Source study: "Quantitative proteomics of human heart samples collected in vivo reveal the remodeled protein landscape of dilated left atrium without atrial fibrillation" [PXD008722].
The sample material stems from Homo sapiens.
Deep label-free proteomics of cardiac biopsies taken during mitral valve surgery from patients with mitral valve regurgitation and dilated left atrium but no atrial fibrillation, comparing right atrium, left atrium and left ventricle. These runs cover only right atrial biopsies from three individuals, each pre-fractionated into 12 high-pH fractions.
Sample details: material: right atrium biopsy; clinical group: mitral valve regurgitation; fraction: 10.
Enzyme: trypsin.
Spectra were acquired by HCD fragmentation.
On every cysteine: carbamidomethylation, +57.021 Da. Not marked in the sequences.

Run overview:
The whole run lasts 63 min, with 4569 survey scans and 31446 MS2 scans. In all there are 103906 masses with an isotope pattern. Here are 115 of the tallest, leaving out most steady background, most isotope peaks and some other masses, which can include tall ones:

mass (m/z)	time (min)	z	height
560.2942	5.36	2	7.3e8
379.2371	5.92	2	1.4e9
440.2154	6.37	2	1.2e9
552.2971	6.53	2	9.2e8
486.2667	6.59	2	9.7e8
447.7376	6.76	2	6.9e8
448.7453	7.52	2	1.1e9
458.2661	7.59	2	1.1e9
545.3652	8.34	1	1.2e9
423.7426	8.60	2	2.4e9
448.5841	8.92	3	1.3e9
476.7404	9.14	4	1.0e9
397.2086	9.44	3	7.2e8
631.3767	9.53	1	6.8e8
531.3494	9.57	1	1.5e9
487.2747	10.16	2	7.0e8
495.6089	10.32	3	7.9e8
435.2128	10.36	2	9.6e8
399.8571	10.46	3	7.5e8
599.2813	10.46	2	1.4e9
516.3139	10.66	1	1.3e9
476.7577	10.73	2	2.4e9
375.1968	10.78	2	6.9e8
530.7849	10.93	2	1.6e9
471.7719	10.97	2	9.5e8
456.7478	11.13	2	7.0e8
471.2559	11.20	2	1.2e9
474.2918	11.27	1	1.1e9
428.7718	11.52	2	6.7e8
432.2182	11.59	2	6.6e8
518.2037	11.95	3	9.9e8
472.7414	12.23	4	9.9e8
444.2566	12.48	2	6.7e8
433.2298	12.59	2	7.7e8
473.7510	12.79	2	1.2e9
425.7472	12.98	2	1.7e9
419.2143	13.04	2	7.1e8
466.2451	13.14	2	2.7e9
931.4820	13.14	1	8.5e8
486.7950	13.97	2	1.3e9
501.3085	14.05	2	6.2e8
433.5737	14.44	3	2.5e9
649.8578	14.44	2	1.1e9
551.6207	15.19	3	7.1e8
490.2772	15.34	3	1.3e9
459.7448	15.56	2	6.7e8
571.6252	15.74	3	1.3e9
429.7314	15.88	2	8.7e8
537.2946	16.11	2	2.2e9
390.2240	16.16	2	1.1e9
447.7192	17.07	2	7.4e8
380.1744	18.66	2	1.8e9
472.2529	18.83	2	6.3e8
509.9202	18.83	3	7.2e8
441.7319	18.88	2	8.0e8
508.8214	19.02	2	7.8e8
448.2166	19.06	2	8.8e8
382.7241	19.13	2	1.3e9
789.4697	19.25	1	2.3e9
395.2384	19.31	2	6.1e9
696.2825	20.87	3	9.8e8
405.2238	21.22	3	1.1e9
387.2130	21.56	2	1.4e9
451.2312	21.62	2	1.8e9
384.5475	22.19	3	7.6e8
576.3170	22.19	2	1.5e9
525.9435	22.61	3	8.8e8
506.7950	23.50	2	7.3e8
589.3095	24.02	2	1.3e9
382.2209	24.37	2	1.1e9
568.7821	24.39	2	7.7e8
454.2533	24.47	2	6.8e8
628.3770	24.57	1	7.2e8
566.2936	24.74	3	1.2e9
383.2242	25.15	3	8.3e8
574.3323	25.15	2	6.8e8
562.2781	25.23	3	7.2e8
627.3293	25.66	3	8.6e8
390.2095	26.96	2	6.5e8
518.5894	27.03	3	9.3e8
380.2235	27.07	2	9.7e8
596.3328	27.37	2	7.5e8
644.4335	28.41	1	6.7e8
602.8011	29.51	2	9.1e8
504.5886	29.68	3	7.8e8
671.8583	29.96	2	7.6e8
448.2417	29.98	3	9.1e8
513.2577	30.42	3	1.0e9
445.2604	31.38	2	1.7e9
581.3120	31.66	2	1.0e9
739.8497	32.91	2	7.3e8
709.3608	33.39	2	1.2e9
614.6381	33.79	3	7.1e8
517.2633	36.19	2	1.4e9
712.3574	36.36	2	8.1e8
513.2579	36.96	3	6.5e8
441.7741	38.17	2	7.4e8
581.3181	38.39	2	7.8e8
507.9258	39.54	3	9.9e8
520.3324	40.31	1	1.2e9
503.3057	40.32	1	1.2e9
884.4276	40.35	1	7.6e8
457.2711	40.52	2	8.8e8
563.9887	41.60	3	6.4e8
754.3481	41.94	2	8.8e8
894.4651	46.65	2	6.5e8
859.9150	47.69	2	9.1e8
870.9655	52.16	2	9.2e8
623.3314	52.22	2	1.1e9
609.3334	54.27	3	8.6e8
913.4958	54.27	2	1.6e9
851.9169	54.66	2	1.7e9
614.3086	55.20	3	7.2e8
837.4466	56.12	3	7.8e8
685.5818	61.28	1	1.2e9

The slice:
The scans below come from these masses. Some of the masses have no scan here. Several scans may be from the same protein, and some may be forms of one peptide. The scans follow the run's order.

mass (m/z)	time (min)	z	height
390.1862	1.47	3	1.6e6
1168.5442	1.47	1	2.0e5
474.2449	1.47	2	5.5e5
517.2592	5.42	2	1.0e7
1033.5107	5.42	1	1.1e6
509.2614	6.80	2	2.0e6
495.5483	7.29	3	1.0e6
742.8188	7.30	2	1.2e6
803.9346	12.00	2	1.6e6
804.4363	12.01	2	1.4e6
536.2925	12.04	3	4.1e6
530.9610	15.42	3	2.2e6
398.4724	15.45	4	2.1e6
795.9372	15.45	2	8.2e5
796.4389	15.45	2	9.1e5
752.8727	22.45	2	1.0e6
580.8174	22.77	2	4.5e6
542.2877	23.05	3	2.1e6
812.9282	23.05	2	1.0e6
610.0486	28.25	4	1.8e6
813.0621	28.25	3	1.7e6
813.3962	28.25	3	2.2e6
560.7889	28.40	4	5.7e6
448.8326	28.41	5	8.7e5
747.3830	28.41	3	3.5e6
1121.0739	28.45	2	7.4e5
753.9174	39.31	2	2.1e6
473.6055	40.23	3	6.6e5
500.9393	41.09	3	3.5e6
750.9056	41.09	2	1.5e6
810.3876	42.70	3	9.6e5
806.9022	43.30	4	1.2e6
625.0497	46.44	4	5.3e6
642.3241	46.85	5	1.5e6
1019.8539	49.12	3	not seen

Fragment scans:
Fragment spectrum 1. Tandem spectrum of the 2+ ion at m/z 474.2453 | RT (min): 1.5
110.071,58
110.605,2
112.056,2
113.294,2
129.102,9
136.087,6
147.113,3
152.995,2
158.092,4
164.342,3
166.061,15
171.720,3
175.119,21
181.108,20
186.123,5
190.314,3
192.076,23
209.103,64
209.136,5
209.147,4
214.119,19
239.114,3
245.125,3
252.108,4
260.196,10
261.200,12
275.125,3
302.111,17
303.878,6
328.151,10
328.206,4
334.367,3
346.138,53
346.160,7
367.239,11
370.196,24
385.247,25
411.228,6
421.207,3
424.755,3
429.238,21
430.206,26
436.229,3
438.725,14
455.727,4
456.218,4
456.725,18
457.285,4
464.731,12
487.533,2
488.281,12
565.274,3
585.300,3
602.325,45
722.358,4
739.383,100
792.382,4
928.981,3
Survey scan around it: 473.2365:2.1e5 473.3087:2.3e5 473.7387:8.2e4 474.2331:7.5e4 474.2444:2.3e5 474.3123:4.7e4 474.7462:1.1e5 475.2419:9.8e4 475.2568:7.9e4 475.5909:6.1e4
Explained peaks:
175.119	y1 +R
488.281	y4 +ALE
602.325	y5 +N
739.383	y6 +H
370.196	y6^2
438.725	y7^2 +H
209.103	b2 +AH
346.160	b3 +H
158.092	y1-17
585.300	y5-17
722.358	y6-17
328.151	b3-18
181.108	a2
252.108	int(HN)
275.125	int(HH)
436.229	int(HNAL)
110.071	H immonium
Possible identities:
- AHHNALER: near certain, 98%

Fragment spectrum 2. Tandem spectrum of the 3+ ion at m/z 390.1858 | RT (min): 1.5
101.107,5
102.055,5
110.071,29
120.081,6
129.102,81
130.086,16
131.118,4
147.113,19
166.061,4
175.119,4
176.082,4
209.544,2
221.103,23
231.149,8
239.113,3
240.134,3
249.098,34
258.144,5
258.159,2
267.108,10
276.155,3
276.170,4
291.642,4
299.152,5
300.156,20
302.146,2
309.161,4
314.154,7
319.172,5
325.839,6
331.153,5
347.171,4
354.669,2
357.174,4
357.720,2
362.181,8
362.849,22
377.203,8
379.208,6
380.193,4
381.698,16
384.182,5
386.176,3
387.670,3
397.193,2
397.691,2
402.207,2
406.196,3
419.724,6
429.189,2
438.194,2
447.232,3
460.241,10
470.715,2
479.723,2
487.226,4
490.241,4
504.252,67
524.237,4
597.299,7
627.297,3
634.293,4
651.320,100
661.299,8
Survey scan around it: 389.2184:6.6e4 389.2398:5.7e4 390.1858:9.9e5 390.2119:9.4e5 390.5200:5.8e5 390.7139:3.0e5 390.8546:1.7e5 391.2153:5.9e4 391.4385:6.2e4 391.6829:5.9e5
Explained peaks:
147.113	y1 +K
276.155	y2 +E
377.203	y3 +T
524.237	y4 +M[+15.9949]
661.299	y5 +H
331.153	y5^2
347.171	y8^3 +HLQ
267.108	b2 +EH
380.193	b3 +L
129.102	y1-18
130.086	y1-17
258.144	y2-18
460.241	y4-64
597.299	y5-64
299.152	y5-64^2
386.176	y6-18^2
249.098	b2-18
362.181	b3-18
490.241	b4-18
627.297	b5-18
314.154	b5-18^2
387.670	b6-18^2
438.194	b7-18^2
102.055	a1
239.113	a2
384.182	precursor-18^3
379.208	int(HLQ)
101.107	K immonium
110.071	H immonium
Possible identities:
- EHLQHM[+15.9949]TEK: near certain, 99%

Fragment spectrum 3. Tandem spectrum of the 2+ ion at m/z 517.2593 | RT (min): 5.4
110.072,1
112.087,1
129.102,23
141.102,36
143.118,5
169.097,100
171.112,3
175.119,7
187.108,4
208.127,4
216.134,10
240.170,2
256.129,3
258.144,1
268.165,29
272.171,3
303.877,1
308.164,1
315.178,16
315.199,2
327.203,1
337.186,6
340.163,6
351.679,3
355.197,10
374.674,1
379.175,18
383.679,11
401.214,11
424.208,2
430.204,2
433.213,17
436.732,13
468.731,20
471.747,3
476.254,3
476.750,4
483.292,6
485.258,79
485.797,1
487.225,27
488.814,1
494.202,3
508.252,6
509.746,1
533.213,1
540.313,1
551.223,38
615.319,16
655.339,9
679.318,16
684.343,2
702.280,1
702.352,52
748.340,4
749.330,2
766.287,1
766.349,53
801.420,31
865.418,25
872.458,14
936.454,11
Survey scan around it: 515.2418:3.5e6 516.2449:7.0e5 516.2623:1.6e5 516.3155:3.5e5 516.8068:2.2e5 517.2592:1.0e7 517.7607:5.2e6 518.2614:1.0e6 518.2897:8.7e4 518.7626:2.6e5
Explained peaks:
175.119	y1 +R
379.175	y3 +GM[+15.9949]
494.202	y4 +D
551.223	y5 +G
679.318	y6 +K
340.163	y6^2
766.349	y7 +S
383.679	y7^2
865.418	y8 +V
433.213	y8^2
936.454	y9 +A
468.731	y9^2
169.097	b2 +PA
268.165	b3 +V
355.197	b4 +S
483.292	b5 +K
540.313	b6 +G
655.339	b7 +D
430.204	b9^2 +GM[+15.9949]
315.178	y3-64
487.225	y5-64
533.213	y5-18
615.319	y6-64
308.164	y6-64^2
702.352	y7-64
748.340	y7-18
749.330	y7-17
351.679	y7-64^2
374.674	y7-18^2
801.420	y8-64
401.214	y8-64^2
424.208	y8-18^2
872.458	y9-64
436.732	y9-64^2
337.186	b4-18
141.102	a2
240.170	a3
327.203	a4
485.258	precursor-64^2
508.252	precursor-18^2
143.118	int(AV-28)
171.112	int(AV)
187.108	int(VS)
216.134	int(SK)
258.144	int(AVS)
315.199	int(VSK)
112.087	R-17 immonium
Possible identities:
- PAVSKGDGM[+15.9949]R: near certain, 99%

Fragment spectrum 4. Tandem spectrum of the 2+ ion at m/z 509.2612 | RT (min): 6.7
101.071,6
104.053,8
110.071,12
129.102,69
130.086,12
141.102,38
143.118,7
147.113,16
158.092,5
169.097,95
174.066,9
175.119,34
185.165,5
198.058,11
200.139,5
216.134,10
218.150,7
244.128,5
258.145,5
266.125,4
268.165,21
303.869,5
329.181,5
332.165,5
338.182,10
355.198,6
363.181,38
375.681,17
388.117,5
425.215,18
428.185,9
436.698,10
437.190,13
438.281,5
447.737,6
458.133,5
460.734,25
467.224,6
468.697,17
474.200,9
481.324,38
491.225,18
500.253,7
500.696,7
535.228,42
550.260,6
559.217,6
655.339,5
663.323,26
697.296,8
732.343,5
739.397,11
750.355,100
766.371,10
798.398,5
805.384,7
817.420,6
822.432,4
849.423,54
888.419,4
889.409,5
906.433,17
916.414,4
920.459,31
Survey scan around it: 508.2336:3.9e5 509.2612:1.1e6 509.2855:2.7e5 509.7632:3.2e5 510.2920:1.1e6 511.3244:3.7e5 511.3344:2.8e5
Relative to scan 3, the neutral mass is about 16.00 Da lighter. Shared peaks include that scan's b2, b3, b4, b7 and y1. Shifted by that mass, divided by the ion's charge: scan 3's y3 to 363.181, y5 to 535.228, y6 to 663.323, y6^2 to 332.165, y7 to 750.355.
Explained peaks:
175.119	y1 +R
363.181	y3 +GM
535.228	y5 +GD
663.323	y6 +K
332.165	y6^2
750.355	y7 +S
375.681	y7^2
849.423	y8 +V
425.215	y8^2
920.459	y9 +A
460.734	y9^2
169.097	b2 +PA
268.165	b3 +V
355.198	b4 +S
655.339	b7 +KGD
158.092	y1-17
732.343	y7-18
141.102	a2
500.253	precursor-18^2
216.134	int(SK)
258.145	int(AVS)
104.053	M immonium
Possible identities:
- PAVSKGDGMR: near certain, 99%

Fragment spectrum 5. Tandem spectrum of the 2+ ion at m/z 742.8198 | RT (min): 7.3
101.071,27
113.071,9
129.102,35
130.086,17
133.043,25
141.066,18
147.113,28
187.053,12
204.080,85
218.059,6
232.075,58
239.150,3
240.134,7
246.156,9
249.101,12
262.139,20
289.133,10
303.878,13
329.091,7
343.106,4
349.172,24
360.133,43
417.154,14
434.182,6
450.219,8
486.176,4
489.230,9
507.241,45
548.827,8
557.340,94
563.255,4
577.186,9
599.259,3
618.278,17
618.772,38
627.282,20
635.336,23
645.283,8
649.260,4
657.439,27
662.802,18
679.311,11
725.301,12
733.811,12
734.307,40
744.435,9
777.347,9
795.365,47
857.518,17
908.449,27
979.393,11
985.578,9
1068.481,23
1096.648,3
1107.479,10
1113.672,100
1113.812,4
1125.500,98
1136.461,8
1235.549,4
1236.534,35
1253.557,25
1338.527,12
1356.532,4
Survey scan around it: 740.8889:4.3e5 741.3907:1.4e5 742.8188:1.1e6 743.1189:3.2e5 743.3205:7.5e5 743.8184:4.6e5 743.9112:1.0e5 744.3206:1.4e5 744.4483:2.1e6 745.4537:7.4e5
Explained peaks:
147.113	y1 +K
262.139	y2 +D
349.172	y3 +S
450.219	y4 +T
507.241	y5 +G
635.336	y6 +K
795.365	y7 +C
908.449	y8 +I
1068.481	y9 +C
1125.500	y10 +G
563.255	y10^2
1253.557	y11 +Q
627.282	y11^2
662.802	y12^2 +A
232.075	b2 +CA
360.133	b3 +Q
417.154	b4 +G
577.186	b5 +C
1136.461	b10
1338.527	b12 +SD
129.102	y1-18
130.086	y1-17
489.230	y5-18
1235.549	y11-18
1236.534	y11-17
618.278	y11-18^2
618.772	y11-17^2
343.106	b3-17
133.043	a1
204.080	a2
733.811	precursor-18^2
734.307	precursor-17^2
218.059	int(GC)
289.133	int(CK)
101.071	Q immonium
Possible identities:
- CAQGCICKGTSDK: near certain, 99%

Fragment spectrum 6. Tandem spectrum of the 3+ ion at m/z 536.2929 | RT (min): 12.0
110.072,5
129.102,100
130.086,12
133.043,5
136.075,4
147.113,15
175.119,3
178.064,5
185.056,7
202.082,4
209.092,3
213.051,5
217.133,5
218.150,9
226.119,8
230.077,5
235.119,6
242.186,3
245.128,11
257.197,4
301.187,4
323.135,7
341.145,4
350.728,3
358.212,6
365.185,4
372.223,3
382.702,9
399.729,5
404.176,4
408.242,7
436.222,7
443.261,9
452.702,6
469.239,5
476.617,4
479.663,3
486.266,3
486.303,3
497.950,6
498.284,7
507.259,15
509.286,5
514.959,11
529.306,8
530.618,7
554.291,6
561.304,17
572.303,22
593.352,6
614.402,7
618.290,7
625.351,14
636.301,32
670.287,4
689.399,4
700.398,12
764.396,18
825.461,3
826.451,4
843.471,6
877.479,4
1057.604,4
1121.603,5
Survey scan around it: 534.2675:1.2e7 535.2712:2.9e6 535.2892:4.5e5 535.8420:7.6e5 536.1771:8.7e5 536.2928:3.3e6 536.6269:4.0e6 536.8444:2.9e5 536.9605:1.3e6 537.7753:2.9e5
Explained peaks:
147.113	y1 +K
218.150	y2 +A
365.185	y3 +M[+15.9949]
436.222	y4 +A
507.259	y5 +A
636.301	y6 +E
764.396	y7 +K
382.702	y7^2
877.479	y8 +I
1121.603	y10 +PF
561.304	y10^2
625.351	y11^2 +K
689.399	y12^2 +K
497.950	y13^3 +N
230.077	b2 +DN
486.266	b4 +KK
843.471	b7 +PFI
129.102	y1-18
130.086	y1-17
301.187	y3-64
372.223	y4-64
443.261	y5-64
572.303	y6-64
618.290	y6-18
700.398	y7-64
1057.604	y10-64
529.306	y10-64^2
593.352	y11-64^2
213.051	b2-17
341.145	b3-17
469.239	b4-17
825.461	b7-18
826.451	b7-17
202.082	a2
514.959	precursor-64^3
530.618	precursor-17^3
358.212	int(PFI)
486.303	int(KPFI)
498.284	y13^3 13C
Possible identities:
- DNKKPFIKEAAM[+15.9949]AK: near certain, 99%

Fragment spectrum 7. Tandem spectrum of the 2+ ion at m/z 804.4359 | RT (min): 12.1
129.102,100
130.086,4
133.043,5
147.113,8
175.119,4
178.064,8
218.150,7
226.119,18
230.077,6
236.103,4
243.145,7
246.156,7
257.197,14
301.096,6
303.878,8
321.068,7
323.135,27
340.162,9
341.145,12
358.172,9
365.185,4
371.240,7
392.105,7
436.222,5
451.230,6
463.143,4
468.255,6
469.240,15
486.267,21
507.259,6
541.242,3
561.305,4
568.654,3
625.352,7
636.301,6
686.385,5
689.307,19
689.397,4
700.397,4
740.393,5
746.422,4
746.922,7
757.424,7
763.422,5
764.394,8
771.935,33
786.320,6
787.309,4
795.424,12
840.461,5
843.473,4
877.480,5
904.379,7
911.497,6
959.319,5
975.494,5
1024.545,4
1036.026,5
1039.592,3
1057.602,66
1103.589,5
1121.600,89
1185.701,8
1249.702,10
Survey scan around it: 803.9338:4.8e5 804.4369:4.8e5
Explained peaks:
147.113	y1 +K
218.150	y2 +A
365.185	y3 +M[+15.9949]
436.222	y4 +A
507.259	y5 +A
636.301	y6 +E
764.394	y7 +K
877.480	y8 +I
1024.545	y9 +F
1121.600	y10 +P
561.305	y10^2
1249.702	y11 +K
625.352	y11^2
689.397	y12^2 +K
746.422	y13^2 +N
230.077	b2 +DN
358.172	b3 +K
486.267	b4 +K
843.473	b7 +PFI
129.102	y1-18
130.086	y1-17
700.397	y7-64
1057.602	y10-64
1103.589	y10-18
1185.701	y11-64
340.162	b3-18
341.145	b3-17
468.255	b4-18
469.240	b4-17
771.935	precursor-64^2
795.424	precursor-17^2
371.240	int(NKK)
686.385	int(PFIKEA)
746.922	y13^2 13C
Possible identities:
- DNKKPFIKEAAM[+15.9949]AK via the M+1 peak: near certain, 99%

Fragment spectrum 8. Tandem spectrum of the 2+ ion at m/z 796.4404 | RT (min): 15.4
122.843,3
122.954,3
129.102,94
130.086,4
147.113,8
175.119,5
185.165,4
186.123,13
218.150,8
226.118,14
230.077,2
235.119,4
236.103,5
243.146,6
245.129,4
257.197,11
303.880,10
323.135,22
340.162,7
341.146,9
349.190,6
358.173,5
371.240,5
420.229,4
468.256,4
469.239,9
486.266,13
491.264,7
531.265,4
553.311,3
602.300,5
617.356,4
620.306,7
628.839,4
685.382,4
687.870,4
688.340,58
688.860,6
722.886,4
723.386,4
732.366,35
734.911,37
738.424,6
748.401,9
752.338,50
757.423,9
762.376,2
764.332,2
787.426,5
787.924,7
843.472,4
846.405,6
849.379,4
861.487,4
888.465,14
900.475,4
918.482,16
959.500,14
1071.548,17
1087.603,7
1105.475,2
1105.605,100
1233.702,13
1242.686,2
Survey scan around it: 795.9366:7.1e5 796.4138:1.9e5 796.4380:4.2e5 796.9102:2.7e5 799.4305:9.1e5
Explained peaks:
147.113	y1 +K
218.150	y2 +A
349.190	y3 +M
420.229	y4 +A
491.264	y5 +A
620.306	y6 +E
748.401	y7 +K
861.487	y8 +I
1105.605	y10 +PF
553.311	y10^2
1233.702	y11 +K
617.356	y11^2
738.424	y13^2 +NK
230.077	b2 +DN
358.173	b3 +K
486.266	b4 +K
843.472	b7 +PFI
1242.686	b11
722.886	b13^2 +MA
129.102	y1-18
130.086	y1-17
602.300	y6-18
1087.603	y10-18
340.162	b3-18
341.146	b3-17
468.256	b4-18
469.239	b4-17
787.426	precursor-17^2
371.240	int(NKK)
723.386	b13^2 13C
787.924	precursor-17^2 13C
Possible identities:
- DNKKPFIKEAAMAK via the M+1 peak: near certain, 99%

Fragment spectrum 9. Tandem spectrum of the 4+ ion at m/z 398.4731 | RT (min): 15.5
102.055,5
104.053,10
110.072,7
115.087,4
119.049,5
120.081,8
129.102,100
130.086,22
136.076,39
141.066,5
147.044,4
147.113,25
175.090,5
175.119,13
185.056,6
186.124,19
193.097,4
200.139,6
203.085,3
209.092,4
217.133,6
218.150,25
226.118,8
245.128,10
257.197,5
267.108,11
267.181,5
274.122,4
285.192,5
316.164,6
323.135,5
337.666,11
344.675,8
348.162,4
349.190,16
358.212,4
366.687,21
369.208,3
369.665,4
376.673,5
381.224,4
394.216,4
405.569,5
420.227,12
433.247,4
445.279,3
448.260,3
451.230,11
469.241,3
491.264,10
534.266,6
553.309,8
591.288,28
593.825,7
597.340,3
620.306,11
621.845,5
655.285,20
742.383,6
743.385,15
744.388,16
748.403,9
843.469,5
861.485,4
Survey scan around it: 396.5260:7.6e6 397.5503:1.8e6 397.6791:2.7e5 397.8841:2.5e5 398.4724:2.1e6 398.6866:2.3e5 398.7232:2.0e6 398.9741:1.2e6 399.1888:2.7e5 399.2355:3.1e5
Relative to scan 6, this peptide measures about 15.99 Da lighter. Recurring here: that scan's b7, y1 and y2. Shifted by that mass: that scan's y3 to 349.190, y4 to 420.227, y5 to 491.264, y6 to 620.306, y7 to 748.403.
Explained peaks:
147.113	y1 +K
218.150	y2 +A
349.190	y3 +M
420.227	y4 +A
491.264	y5 +A
620.306	y6 +E
748.403	y7 +K
861.485	y8 +I
553.309	y10^2 +PF
369.208	y10^3
843.469	b7
621.845	b11^2
129.102	y1-18
130.086	y1-17
200.139	y2-18
469.241	b4-17
394.216	precursor-17^4
274.122	int(AAM)
358.212	int(PFI)
102.055	E immonium
104.053	M immonium
120.081	F immonium
Possible identities:
- DNKKPFIKEAAMAK: near certain, 99%

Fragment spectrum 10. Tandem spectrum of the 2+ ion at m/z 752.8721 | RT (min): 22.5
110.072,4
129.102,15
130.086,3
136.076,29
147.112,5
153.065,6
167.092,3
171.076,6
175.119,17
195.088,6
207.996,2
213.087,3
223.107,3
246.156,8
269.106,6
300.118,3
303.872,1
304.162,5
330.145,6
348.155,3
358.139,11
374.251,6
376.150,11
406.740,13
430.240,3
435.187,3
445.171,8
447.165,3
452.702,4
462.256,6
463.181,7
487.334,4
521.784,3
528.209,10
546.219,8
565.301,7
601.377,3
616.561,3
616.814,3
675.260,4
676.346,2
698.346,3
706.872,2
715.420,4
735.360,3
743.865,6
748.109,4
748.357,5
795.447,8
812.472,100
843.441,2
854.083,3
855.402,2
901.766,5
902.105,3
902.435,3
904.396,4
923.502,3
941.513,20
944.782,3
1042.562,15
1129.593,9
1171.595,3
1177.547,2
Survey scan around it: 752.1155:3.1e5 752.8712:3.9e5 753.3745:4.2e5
Explained peaks:
175.119	y1 +R
246.156	y2 +A
374.251	y3 +K
487.334	y4 +L
601.377	y5 +N
715.420	y6 +N
812.472	y7 +P
406.740	y7^2
941.513	y8 +E
1042.562	y9 +T
521.784	y9^2
1129.593	y10 +S
565.301	y10^2
213.087	b2 +[-17.0265]-QT
376.150	b3 +Y
463.181	b4 +S
795.447	y7-17
923.502	y8-18
462.256	y8-18^2
358.139	b3-18
445.171	b4-18
546.219	b5-18
675.260	b6-18
348.155	a3
435.187	a4
743.865	precursor-18^2
136.076	Y immonium
Possible identities:
- [-17.0265]-QTYSTEPNNLKAR: near certain, 99%

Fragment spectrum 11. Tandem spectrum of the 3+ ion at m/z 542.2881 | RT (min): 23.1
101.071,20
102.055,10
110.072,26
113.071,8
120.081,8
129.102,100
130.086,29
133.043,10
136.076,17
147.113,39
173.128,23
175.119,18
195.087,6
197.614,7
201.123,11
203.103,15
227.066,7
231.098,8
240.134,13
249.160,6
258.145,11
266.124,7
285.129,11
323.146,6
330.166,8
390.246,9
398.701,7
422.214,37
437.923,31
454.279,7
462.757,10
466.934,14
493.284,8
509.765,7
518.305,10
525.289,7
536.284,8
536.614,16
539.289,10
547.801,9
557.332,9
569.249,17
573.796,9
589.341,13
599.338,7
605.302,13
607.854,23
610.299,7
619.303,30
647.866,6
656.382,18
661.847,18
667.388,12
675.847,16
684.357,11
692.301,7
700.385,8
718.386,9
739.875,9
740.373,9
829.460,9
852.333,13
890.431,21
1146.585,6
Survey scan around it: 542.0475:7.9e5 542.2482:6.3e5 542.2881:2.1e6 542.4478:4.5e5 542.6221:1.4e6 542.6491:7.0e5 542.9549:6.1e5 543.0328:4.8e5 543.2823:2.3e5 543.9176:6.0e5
Explained peaks:
147.113	y1 +K
829.460	y7
493.284	y8^2 +R
557.332	y9^2 +K
607.854	y10^2 +T
656.382	y11^2 +P
437.923	y11^3
466.934	y12^3 +S
227.066	b2 +[-17.0265]-QD
398.701	b7^2
539.289	b10^2 +PAL
619.303	b11^2 +C
675.847	b12^2 +I
739.875	b13^2 +Q
129.102	y1-18
130.086	y1-17
258.145	y2-17
599.338	y10-17^2
647.866	y11-17^2
610.299	b11-18^2
536.284	precursor-18^3
536.614	precursor-17^3
101.071	Q immonium
133.043	C(cam) immonium
740.373	b13^2 13C
Possible identities:
- [-17.0265]-QDSPTKRPALCIQK: near certain, 99%

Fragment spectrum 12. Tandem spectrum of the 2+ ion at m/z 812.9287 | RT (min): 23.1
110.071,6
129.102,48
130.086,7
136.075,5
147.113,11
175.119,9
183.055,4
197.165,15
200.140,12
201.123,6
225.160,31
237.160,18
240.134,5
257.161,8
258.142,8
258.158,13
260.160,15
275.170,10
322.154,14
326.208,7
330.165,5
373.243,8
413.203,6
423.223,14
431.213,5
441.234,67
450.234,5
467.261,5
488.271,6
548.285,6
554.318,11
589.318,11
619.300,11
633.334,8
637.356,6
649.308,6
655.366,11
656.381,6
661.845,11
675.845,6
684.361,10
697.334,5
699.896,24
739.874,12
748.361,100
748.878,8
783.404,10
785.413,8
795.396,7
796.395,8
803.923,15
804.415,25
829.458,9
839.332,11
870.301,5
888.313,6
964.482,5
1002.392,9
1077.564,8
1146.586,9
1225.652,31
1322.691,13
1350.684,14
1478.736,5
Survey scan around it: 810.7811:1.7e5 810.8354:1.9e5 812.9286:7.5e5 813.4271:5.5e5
Same neutral mass as scan 11, in a different charge state and at about the same time. Shared peaks include that scan's b11^2, b12^2, b13^2, y1, y7 and y11^2.
Explained peaks:
147.113	y1 +K
275.170	y2 +Q
548.285	y4 +CI
829.458	y7 +PAL
656.381	y11^2
699.896	y12^2 +S
796.395	b7
964.482	b9 +PA
1077.564	b10 +L
619.300	b11^2 +C
1350.684	b12 +I
675.845	b12^2
1478.736	b13 +Q
739.874	b13^2
129.102	y1-18
130.086	y1-17
257.161	y2-18
258.142	y2-17
1322.691	a12
803.923	precursor-18^2
804.415	precursor-17^2
Possible identities:
- [-17.0265]-QDSPTKRPALCIQK: near certain, 99%

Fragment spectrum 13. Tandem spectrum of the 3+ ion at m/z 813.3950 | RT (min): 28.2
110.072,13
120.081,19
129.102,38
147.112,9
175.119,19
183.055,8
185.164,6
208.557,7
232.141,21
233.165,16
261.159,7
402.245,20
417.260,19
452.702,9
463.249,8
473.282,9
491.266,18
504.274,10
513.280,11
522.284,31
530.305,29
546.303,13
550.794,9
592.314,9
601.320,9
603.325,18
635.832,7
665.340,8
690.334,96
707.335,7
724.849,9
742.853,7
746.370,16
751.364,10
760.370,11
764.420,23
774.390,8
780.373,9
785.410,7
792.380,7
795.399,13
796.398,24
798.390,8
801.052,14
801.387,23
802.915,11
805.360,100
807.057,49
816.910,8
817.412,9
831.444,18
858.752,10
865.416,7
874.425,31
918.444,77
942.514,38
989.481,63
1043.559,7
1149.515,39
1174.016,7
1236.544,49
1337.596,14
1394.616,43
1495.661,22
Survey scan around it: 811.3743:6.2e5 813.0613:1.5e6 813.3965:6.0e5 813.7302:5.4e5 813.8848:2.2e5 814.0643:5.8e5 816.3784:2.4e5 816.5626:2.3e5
Explained peaks:
175.119	y1 +R
232.141	y2 +G
402.245	y4 +GI
473.282	y5 +A
530.305	y6 +G
690.334	y7 +C
805.360	y8 +D
918.444	y9 +L
989.481	y10 +A
1149.515	y11 +C
1236.544	y12 +S
1337.596	y13 +T
1394.616	y14 +G
1495.661	y15 +T
261.159	b2 +FL
417.260	b3 +R
546.303	b4 +E
603.325	b5 +G
942.514	b8 +PNK
1043.559	b9 +T
522.284	b9^2
550.794	b10^2 +G
601.320	b11^2 +T
724.849	b13^2 +SC
760.370	b14^2 +A
816.910	b15^2 +L
874.425	b16^2 +D
513.280	y6-17
463.249	b8-17^2
592.314	b11-18^2
635.832	b12-18^2
751.364	b14-18^2
865.416	b16-18^2
233.165	a2
807.057	precursor-18^3
120.081	F immonium
817.412	b15^2 13C
Possible identities:
- FLREGPNKTGTSCALDCGAGIGR via the M+1 peak: near certain, 99%

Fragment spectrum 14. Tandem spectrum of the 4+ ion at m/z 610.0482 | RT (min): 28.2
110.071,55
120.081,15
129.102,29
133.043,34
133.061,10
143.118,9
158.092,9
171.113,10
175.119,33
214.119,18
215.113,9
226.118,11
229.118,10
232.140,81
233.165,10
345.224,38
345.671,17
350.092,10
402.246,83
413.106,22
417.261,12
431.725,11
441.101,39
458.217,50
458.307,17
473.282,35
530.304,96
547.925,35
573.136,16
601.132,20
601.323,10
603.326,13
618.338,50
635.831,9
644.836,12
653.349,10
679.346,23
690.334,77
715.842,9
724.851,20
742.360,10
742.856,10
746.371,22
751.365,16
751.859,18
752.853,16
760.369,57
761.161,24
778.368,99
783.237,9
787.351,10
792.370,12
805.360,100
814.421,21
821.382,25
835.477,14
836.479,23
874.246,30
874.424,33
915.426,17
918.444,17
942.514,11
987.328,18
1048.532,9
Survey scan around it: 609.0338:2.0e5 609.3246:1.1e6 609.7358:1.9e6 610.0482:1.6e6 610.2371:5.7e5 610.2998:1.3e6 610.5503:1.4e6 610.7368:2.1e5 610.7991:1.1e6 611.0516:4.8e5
Explained peaks:
175.119	y1 +R
232.140	y2 +G
345.224	y3 +I
402.246	y4 +G
473.282	y5 +A
530.304	y6 +G
690.334	y7 +C
345.671	y7^2
805.360	y8 +D
918.444	y9 +L
417.261	b3 +FLR
603.326	b5 +EG
814.421	b7 +PN
942.514	b8 +K
601.323	b11^2 +TGT
644.836	b12^2 +S
724.851	b13^2 +C
760.369	b14^2 +A
874.424	b16^2 +LD
158.092	y1-17
215.113	y2-17
787.351	y8-18
635.831	b12-18^2
715.842	b13-18^2
751.365	b14-18^2
751.859	b14-17^2
233.165	a2
143.118	int(GI-28)
171.113	int(GI)
229.118	int(LD)
120.081	F immonium
133.043	C(cam) immonium
Possible identities:
- FLREGPNKTGTSCALDCGAGIGR: near certain, 99%

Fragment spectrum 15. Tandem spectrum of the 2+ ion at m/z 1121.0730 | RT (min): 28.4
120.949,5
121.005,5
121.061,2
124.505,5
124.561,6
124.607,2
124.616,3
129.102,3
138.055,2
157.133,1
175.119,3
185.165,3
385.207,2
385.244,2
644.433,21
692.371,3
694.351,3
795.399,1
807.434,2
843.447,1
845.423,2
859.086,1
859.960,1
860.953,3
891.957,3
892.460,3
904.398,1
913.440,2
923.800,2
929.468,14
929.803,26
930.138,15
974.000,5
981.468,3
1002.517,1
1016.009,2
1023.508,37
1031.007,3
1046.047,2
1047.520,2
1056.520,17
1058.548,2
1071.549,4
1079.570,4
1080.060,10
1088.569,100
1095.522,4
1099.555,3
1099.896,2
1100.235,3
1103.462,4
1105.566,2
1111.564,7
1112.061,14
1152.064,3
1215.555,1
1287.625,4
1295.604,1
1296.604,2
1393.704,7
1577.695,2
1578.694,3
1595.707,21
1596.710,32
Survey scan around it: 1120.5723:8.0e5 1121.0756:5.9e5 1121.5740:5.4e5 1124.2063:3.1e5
Explained peaks:
891.957	y14^2
694.351	b7
807.434	b8 +I
1295.604	b12
860.953	b15^2 +LRR
974.000	b17^2 +PE
1047.520	b18^2 +M[+15.9949]
129.102	y1-18
859.960	y14-64^2
1088.569	precursor-64^2
1111.564	precursor-18^2
1112.061	precursor-17^2
892.460	y14^2 13C
1296.604	b12 13C
Possible identities:
- SLGAEHVITEEELRRPEM[+15.9949]K via the M+1 peak: very likely, 90%

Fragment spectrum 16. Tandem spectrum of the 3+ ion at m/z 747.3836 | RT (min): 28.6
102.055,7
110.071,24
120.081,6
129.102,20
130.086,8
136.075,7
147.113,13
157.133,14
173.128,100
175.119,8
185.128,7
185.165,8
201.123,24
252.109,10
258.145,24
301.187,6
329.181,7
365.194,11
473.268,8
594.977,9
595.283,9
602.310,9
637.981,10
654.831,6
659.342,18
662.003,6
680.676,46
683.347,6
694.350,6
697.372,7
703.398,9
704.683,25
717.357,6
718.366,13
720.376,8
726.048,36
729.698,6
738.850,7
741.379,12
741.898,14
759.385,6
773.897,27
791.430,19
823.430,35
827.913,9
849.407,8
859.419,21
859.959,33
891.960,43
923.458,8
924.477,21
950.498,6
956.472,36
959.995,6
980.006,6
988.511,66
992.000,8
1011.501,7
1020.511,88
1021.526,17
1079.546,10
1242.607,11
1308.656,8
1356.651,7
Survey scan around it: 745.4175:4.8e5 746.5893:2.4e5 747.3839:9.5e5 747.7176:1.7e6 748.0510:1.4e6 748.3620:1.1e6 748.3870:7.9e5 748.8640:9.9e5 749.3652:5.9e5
Explained peaks:
147.113	y1 +K
473.268	y7^2
602.310	y9^2 +EE
717.357	y11^2 +TE
773.897	y12^2 +I
823.430	y13^2 +V
891.960	y14^2 +H
992.000	y16^2 +AE
1020.511	y17^2 +G
680.676	y17^3
718.366	y18^3 +L
201.123	b2 +SL
258.145	b3 +G
329.181	b4 +A
595.283	b6 +EH
694.350	b7 +V
129.102	y1-18
130.086	y1-17
252.109	y4-17^2
741.898	y12-64^2
791.430	y13-64^2
859.959	y14-64^2
959.995	y16-64^2
988.511	y17-64^2
1011.501	y17-18^2
173.128	a2
301.187	a4
726.048	precursor-64^3
741.379	precursor-18^3
102.055	E immonium
110.071	H immonium
Possible identities:
- SLGAEHVITEEELRRPEM[+15.9949]K: near certain, 99%

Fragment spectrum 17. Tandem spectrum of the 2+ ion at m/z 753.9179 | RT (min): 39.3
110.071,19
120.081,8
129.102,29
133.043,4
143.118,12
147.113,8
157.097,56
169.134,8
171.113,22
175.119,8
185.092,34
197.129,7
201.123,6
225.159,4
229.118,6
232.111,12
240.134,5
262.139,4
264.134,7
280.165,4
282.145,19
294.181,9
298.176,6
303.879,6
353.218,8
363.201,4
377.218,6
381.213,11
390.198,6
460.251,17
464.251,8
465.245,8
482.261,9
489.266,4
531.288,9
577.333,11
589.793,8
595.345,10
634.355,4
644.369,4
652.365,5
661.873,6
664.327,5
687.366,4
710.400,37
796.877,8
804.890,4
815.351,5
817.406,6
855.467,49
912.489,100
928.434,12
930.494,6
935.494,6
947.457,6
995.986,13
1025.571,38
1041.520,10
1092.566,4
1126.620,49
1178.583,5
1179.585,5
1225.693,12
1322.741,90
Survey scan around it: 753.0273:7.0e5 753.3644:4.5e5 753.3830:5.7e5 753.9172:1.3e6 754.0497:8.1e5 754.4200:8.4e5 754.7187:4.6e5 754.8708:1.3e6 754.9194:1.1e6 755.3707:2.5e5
Explained peaks:
175.119	y1 +R
363.201	y3 +TS
460.251	y4 +P
531.288	y5 +A
644.369	y6 +L
855.467	y8 +PN
912.489	y9 +G
1025.571	y10 +L
1126.620	y11 +T
1225.693	y12 +V
1322.741	y13 +P
661.873	y13^2
710.400	y14^2 +P
185.092	b2 +SP
282.145	b3 +P
381.213	b4 +V
482.261	b5 +T
595.345	b6 +L
652.365	b7 +G
264.134	b3-18
464.251	b5-18
577.333	b6-18
634.355	b7-18
157.097	a2
353.218	a4
143.118	int(LG-28)
169.134	int(PV-28)
171.113	int(LG)
197.129	int(PV)
201.123	int(VT)
280.165	int(PVT-18)
294.181	int(PPV)
298.176	int(PVT)
Possible identities:
- SPPVTLGPNLAPTSR: near certain, 99%

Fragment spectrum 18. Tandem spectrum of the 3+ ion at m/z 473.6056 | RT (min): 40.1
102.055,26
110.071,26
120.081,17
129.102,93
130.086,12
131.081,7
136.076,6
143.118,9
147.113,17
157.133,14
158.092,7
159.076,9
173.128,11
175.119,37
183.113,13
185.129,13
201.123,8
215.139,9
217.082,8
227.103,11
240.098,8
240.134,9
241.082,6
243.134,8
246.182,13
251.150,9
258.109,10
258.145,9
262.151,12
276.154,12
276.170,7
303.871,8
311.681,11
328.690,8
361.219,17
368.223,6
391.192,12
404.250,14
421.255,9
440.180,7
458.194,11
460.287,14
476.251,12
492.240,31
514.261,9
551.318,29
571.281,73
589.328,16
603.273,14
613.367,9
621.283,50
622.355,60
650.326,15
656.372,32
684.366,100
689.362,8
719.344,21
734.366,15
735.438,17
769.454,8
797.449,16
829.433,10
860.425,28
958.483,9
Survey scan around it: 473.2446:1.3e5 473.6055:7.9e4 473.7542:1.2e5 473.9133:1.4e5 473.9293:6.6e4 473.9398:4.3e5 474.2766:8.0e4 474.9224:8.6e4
Explained peaks:
147.113	y1 +K
276.154	y2 +E
404.250	y3 +K
551.318	y4 +F
622.355	y5 +A
311.681	y5^2
735.438	y6 +L
368.223	y6^2
514.261	b4
571.281	b5 +G
684.366	b6 +L
797.449	b7 +L
129.102	y1-18
130.086	y1-17
258.145	y2-18
656.372	a6
769.454	a7
476.251	int(AFKE)
102.055	E immonium
120.081	F immonium
Possible identities:
- DRLEGLLAFKEK: near certain, 99%

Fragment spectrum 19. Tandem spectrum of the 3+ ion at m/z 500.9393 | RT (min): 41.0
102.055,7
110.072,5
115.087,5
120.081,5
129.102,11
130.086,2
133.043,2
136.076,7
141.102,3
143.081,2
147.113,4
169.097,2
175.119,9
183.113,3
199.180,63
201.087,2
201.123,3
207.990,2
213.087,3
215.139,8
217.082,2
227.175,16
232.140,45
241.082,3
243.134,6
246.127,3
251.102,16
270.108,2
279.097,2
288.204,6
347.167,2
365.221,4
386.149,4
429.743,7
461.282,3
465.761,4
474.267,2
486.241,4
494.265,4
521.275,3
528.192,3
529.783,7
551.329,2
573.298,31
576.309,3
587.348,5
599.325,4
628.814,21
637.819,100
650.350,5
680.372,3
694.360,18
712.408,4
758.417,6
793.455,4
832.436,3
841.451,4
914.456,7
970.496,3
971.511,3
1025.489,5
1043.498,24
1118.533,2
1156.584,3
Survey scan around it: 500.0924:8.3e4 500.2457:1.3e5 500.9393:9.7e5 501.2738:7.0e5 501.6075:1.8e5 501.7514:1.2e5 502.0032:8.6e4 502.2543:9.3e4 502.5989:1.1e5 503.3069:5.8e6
Explained peaks:
175.119	y1 +R
232.140	y2 +G
347.167	y3 +D
365.221	y6^2 +LIR
429.743	y7^2 +E
494.265	y8^2 +E
529.783	y9^2 +A
573.298	y10^2 +S
637.819	y11^2 +E
694.360	y12^2 +I
227.175	b2 +LI
486.241	y4-17
243.134	y4-18^2
599.325	y5-17
712.408	y6-17
841.451	y7-17
970.496	y8-17
628.814	y11-18^2
199.180	a2
201.087	int(AE)
217.082	int(ES)
102.055	E immonium
Possible identities:
- LIESAEELIRDGR: near certain, 99%

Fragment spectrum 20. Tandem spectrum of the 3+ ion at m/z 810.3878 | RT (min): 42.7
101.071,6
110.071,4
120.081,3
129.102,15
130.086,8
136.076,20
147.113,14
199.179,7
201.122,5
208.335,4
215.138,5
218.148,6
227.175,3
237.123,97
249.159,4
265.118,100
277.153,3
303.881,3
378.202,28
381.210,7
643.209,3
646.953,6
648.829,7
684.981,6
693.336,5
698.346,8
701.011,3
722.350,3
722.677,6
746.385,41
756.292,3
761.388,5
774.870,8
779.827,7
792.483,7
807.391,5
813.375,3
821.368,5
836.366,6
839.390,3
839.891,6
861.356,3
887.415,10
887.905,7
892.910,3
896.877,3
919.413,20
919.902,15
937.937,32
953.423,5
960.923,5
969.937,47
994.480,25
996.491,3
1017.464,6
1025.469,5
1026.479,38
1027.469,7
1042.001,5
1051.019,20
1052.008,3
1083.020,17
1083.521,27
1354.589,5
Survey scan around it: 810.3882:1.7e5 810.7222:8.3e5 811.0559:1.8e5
Explained peaks:
147.113	y1 +K
218.148	y2 +A
381.210	y3 +Y
698.346	y6 +GIM[+15.9949]
813.375	y7 +D
648.829	y11^2
774.870	y13^2 +HD
839.390	y14^2 +E
919.413	y15^2 +C
969.937	y16^2 +T
1026.479	y17^2 +L
1083.020	y18^2 +I
722.350	y18^3
265.118	b2 +TY
378.202	b3 +I
129.102	y1-18
130.086	y1-17
201.122	y2-17
807.391	y14-64^2
887.415	y15-64^2
937.937	y16-64^2
960.923	y16-18^2
994.480	y17-64^2
1017.464	y17-18^2
1051.019	y18-64^2
237.123	a2
199.179	int(IL-28)
215.138	int(LT)
227.175	int(IL)
249.159	int(YI-28)
277.153	int(YI)
110.071	H immonium
136.076	Y immonium
1083.521	y18^2 13C
Possible identities:
- TYILTCEHDVLRDDGIM[+15.9949]YAK: near certain, 99%

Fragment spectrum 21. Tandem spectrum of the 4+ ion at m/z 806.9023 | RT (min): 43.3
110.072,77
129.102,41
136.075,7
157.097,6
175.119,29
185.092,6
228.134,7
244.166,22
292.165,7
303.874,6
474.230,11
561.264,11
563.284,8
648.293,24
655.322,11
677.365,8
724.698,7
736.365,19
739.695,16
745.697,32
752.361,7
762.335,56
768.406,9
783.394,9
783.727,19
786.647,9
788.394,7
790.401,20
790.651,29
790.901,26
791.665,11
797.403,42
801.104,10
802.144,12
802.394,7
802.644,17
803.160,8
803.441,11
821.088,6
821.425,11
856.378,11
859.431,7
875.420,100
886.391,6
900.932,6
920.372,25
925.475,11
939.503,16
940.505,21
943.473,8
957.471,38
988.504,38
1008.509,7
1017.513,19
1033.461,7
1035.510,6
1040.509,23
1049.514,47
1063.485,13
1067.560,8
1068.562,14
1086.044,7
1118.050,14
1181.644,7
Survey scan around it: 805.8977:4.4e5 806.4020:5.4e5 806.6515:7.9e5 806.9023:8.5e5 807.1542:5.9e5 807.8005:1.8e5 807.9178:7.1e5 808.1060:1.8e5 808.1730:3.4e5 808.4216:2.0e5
Explained peaks:
175.119	y1 +R
474.230	y4 +PSD
561.264	y5 +S
648.293	y6 +S
762.335	y7 +N
875.420	y8 +L
988.504	y9 +I
563.284	y10^2 +H
655.322	y12^2 +PS
790.901	y15^2 +TGI
768.406	y22^3
920.372	b8
1033.461	b9 +L
900.932	b17^2
957.471	b18^2 +I
1049.514	b20^2 +PS
1118.050	b21^2 +H
745.697	b21^3
783.394	b22^3 +I
821.088	b23^3 +L
856.378	b8-64
1040.509	b20-18^2
790.401	precursor-64^4
802.144	precursor-17^4
157.097	int(PS-28)
185.092	int(PS)
228.134	int(LN)
110.072	H immonium
783.727	b22^3 13C
790.651	precursor-64^4 13C
802.394	precursor-17^4 13C
802.644	precursor-17^4 13C2
821.425	b23^3 13C
Possible identities:
- AREEAM[+15.9949]TDLPAGDRLTGIPSHILNSSPSDR via the M+2 peak: very likely, 90%

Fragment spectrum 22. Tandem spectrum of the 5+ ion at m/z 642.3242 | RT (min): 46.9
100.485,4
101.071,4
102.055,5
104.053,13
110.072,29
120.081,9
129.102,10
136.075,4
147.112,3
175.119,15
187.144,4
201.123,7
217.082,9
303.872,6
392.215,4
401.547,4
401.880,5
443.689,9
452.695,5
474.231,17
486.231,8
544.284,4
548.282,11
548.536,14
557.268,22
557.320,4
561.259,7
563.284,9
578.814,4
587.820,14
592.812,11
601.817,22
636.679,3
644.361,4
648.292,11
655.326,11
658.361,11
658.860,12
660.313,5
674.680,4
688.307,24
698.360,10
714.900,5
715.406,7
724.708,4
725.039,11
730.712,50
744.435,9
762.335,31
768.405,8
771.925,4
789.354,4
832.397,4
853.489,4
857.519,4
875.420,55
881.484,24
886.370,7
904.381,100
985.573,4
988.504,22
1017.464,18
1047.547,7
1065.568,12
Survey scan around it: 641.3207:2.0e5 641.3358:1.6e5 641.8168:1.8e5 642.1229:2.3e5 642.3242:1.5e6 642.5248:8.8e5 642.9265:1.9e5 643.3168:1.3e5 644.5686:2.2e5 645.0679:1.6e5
Explained peaks:
175.119	y1 +R
474.231	y4 +PSD
561.259	y5 +S
648.292	y6 +S
762.335	y7 +N
875.420	y8 +L
988.504	y9 +I
563.284	y10^2 +H
655.326	y12^2 +PS
674.680	y19^3
698.360	y20^3 +A
730.712	y21^3 +P
768.405	y22^3 +L
486.231	b4
557.268	b5 +A
688.307	b6 +M
789.354	b7 +T
904.381	b8 +D
452.695	b8^2
1017.464	b9 +L
886.370	b8-18
443.689	b8-18^2
660.313	a6
217.082	int(TD)
102.055	E immonium
104.053	M immonium
110.072	H immonium
Possible identities:
- AREEAMTDLPAGDRLTGIPSHILNSSPSDR via the M+1 peak: near certain, 99%

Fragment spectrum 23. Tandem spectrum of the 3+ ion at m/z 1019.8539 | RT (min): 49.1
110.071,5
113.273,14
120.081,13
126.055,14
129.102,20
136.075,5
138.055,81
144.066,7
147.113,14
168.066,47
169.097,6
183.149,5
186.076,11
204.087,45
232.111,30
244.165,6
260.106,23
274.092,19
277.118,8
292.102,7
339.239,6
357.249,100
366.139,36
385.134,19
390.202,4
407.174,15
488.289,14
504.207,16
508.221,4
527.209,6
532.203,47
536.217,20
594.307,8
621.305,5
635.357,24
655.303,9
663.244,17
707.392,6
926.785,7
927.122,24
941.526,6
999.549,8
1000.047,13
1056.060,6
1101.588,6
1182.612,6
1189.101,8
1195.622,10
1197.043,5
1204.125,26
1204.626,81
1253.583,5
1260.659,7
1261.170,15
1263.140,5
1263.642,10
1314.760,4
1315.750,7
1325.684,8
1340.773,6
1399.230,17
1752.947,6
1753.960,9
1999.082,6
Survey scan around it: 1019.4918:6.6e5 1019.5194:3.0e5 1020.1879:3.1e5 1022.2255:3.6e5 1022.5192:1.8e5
Explained peaks:
147.113	y1 +K
594.307	y6
707.392	y7 +I
1752.947	y16
1204.125	y22^2
1260.659	y23^2 +L
260.106	b2 +CV
407.174	b3 +F
536.217	b4 +E
129.102	y1-18
1195.622	y22-17^2
232.111	a2
508.221	a4
110.071	H immonium
120.081	F immonium
1204.626	y22^2 13C
1261.170	y23^2 13C
1753.960	y16 13C
Possible identities:
- CVFELPAENDKPHDVEINKIISTTASK via the M+2 peak: toss-up, 40%
- CVFELPAEN[+0.9840]DKPHDVEINKIISTTASK via the M+1 peak: toss-up, 40%
- CVFELPAENDKPHDVEIN[+0.9840]KIISTTASK via the M+1 peak: long shot, 10%

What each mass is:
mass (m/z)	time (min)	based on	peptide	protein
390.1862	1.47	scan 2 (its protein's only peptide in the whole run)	EHLQHM[+15.9949]TEK	SDHAF2 (rests on one peptide)
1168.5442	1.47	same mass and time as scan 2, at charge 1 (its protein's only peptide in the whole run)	EHLQHM[+15.9949]TEK	SDHAF2 (rests on one peptide)
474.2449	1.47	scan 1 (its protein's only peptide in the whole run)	AHHNALER	MAX (rests on one peptide)
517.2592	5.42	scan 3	PAVSKGDGM[+15.9949]R	AP2A1 (or a close relative)
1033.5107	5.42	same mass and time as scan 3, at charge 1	PAVSKGDGM[+15.9949]R	AP2A1 (or a close relative)
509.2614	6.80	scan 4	PAVSKGDGMR	AP2A1 (or a close relative)
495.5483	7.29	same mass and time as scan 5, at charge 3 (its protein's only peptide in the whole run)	CAQGCICKGTSDK	MT1X (rests on one peptide)
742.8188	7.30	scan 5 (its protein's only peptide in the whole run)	CAQGCICKGTSDK	MT1X (rests on one peptide)
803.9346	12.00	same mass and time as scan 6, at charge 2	DNKKPFIKEAAM[+15.9949]AK	ACADS
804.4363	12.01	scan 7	DNKKPFIKEAAM[+15.9949]AK via the M+1 peak	ACADS
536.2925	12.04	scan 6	DNKKPFIKEAAM[+15.9949]AK	ACADS
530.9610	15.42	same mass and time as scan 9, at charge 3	DNKKPFIKEAAMAK	ACADS
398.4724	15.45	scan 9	DNKKPFIKEAAMAK	ACADS
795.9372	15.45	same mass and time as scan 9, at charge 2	DNKKPFIKEAAMAK	ACADS
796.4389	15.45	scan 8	DNKKPFIKEAAMAK via the M+1 peak	ACADS
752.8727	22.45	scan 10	[-17.0265]-QTYSTEPNNLKAR	RPL28
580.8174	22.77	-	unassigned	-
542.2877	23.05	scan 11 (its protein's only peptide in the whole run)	[-17.0265]-QDSPTKRPALCIQK	SGSM1 (rests on one peptide)
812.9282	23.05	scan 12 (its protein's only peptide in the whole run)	[-17.0265]-QDSPTKRPALCIQK	SGSM1 (rests on one peptide)
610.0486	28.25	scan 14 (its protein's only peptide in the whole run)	FLREGPNKTGTSCALDCGAGIGR	NTMT1 (rests on one peptide)
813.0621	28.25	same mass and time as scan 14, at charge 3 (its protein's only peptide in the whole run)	FLREGPNKTGTSCALDCGAGIGR	NTMT1 (rests on one peptide)
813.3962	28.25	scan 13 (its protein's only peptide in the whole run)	FLREGPNKTGTSCALDCGAGIGR via the M+1 peak	NTMT1 (rests on one peptide)
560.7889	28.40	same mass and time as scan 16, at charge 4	SLGAEHVITEEELRRPEM[+15.9949]K	MECR
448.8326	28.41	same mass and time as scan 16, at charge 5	SLGAEHVITEEELRRPEM[+15.9949]K	MECR
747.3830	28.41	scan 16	SLGAEHVITEEELRRPEM[+15.9949]K	MECR
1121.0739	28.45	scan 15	SLGAEHVITEEELRRPEM[+15.9949]K via the M+1 peak	MECR
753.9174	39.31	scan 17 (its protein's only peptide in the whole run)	SPPVTLGPNLAPTSR	INPP5J (rests on one peptide)
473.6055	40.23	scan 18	DRLEGLLAFKEK	AUH
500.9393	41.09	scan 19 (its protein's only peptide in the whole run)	LIESAEELIRDGR	DNAJC3 (rests on one peptide)
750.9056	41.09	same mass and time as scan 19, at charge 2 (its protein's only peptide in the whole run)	LIESAEELIRDGR	DNAJC3 (rests on one peptide)
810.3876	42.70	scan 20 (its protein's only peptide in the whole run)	TYILTCEHDVLRDDGIM[+15.9949]YAK	NCEH1 (rests on one peptide)
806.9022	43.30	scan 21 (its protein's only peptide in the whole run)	AREEAM[+15.9949]TDLPAGDRLTGIPSHILNSSPSDR via the M+2 peak	CRADD (rests on one peptide)
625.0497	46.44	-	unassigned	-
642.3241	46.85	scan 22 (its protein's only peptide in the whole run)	AREEAMTDLPAGDRLTGIPSHILNSSPSDR via the M+1 peak	CRADD (rests on one peptide)
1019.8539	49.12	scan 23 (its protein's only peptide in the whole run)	CVFELPAENDKPHDVEINKIISTTASK via the M+2 peak (uncertain)	VAPB (rests on one peptide)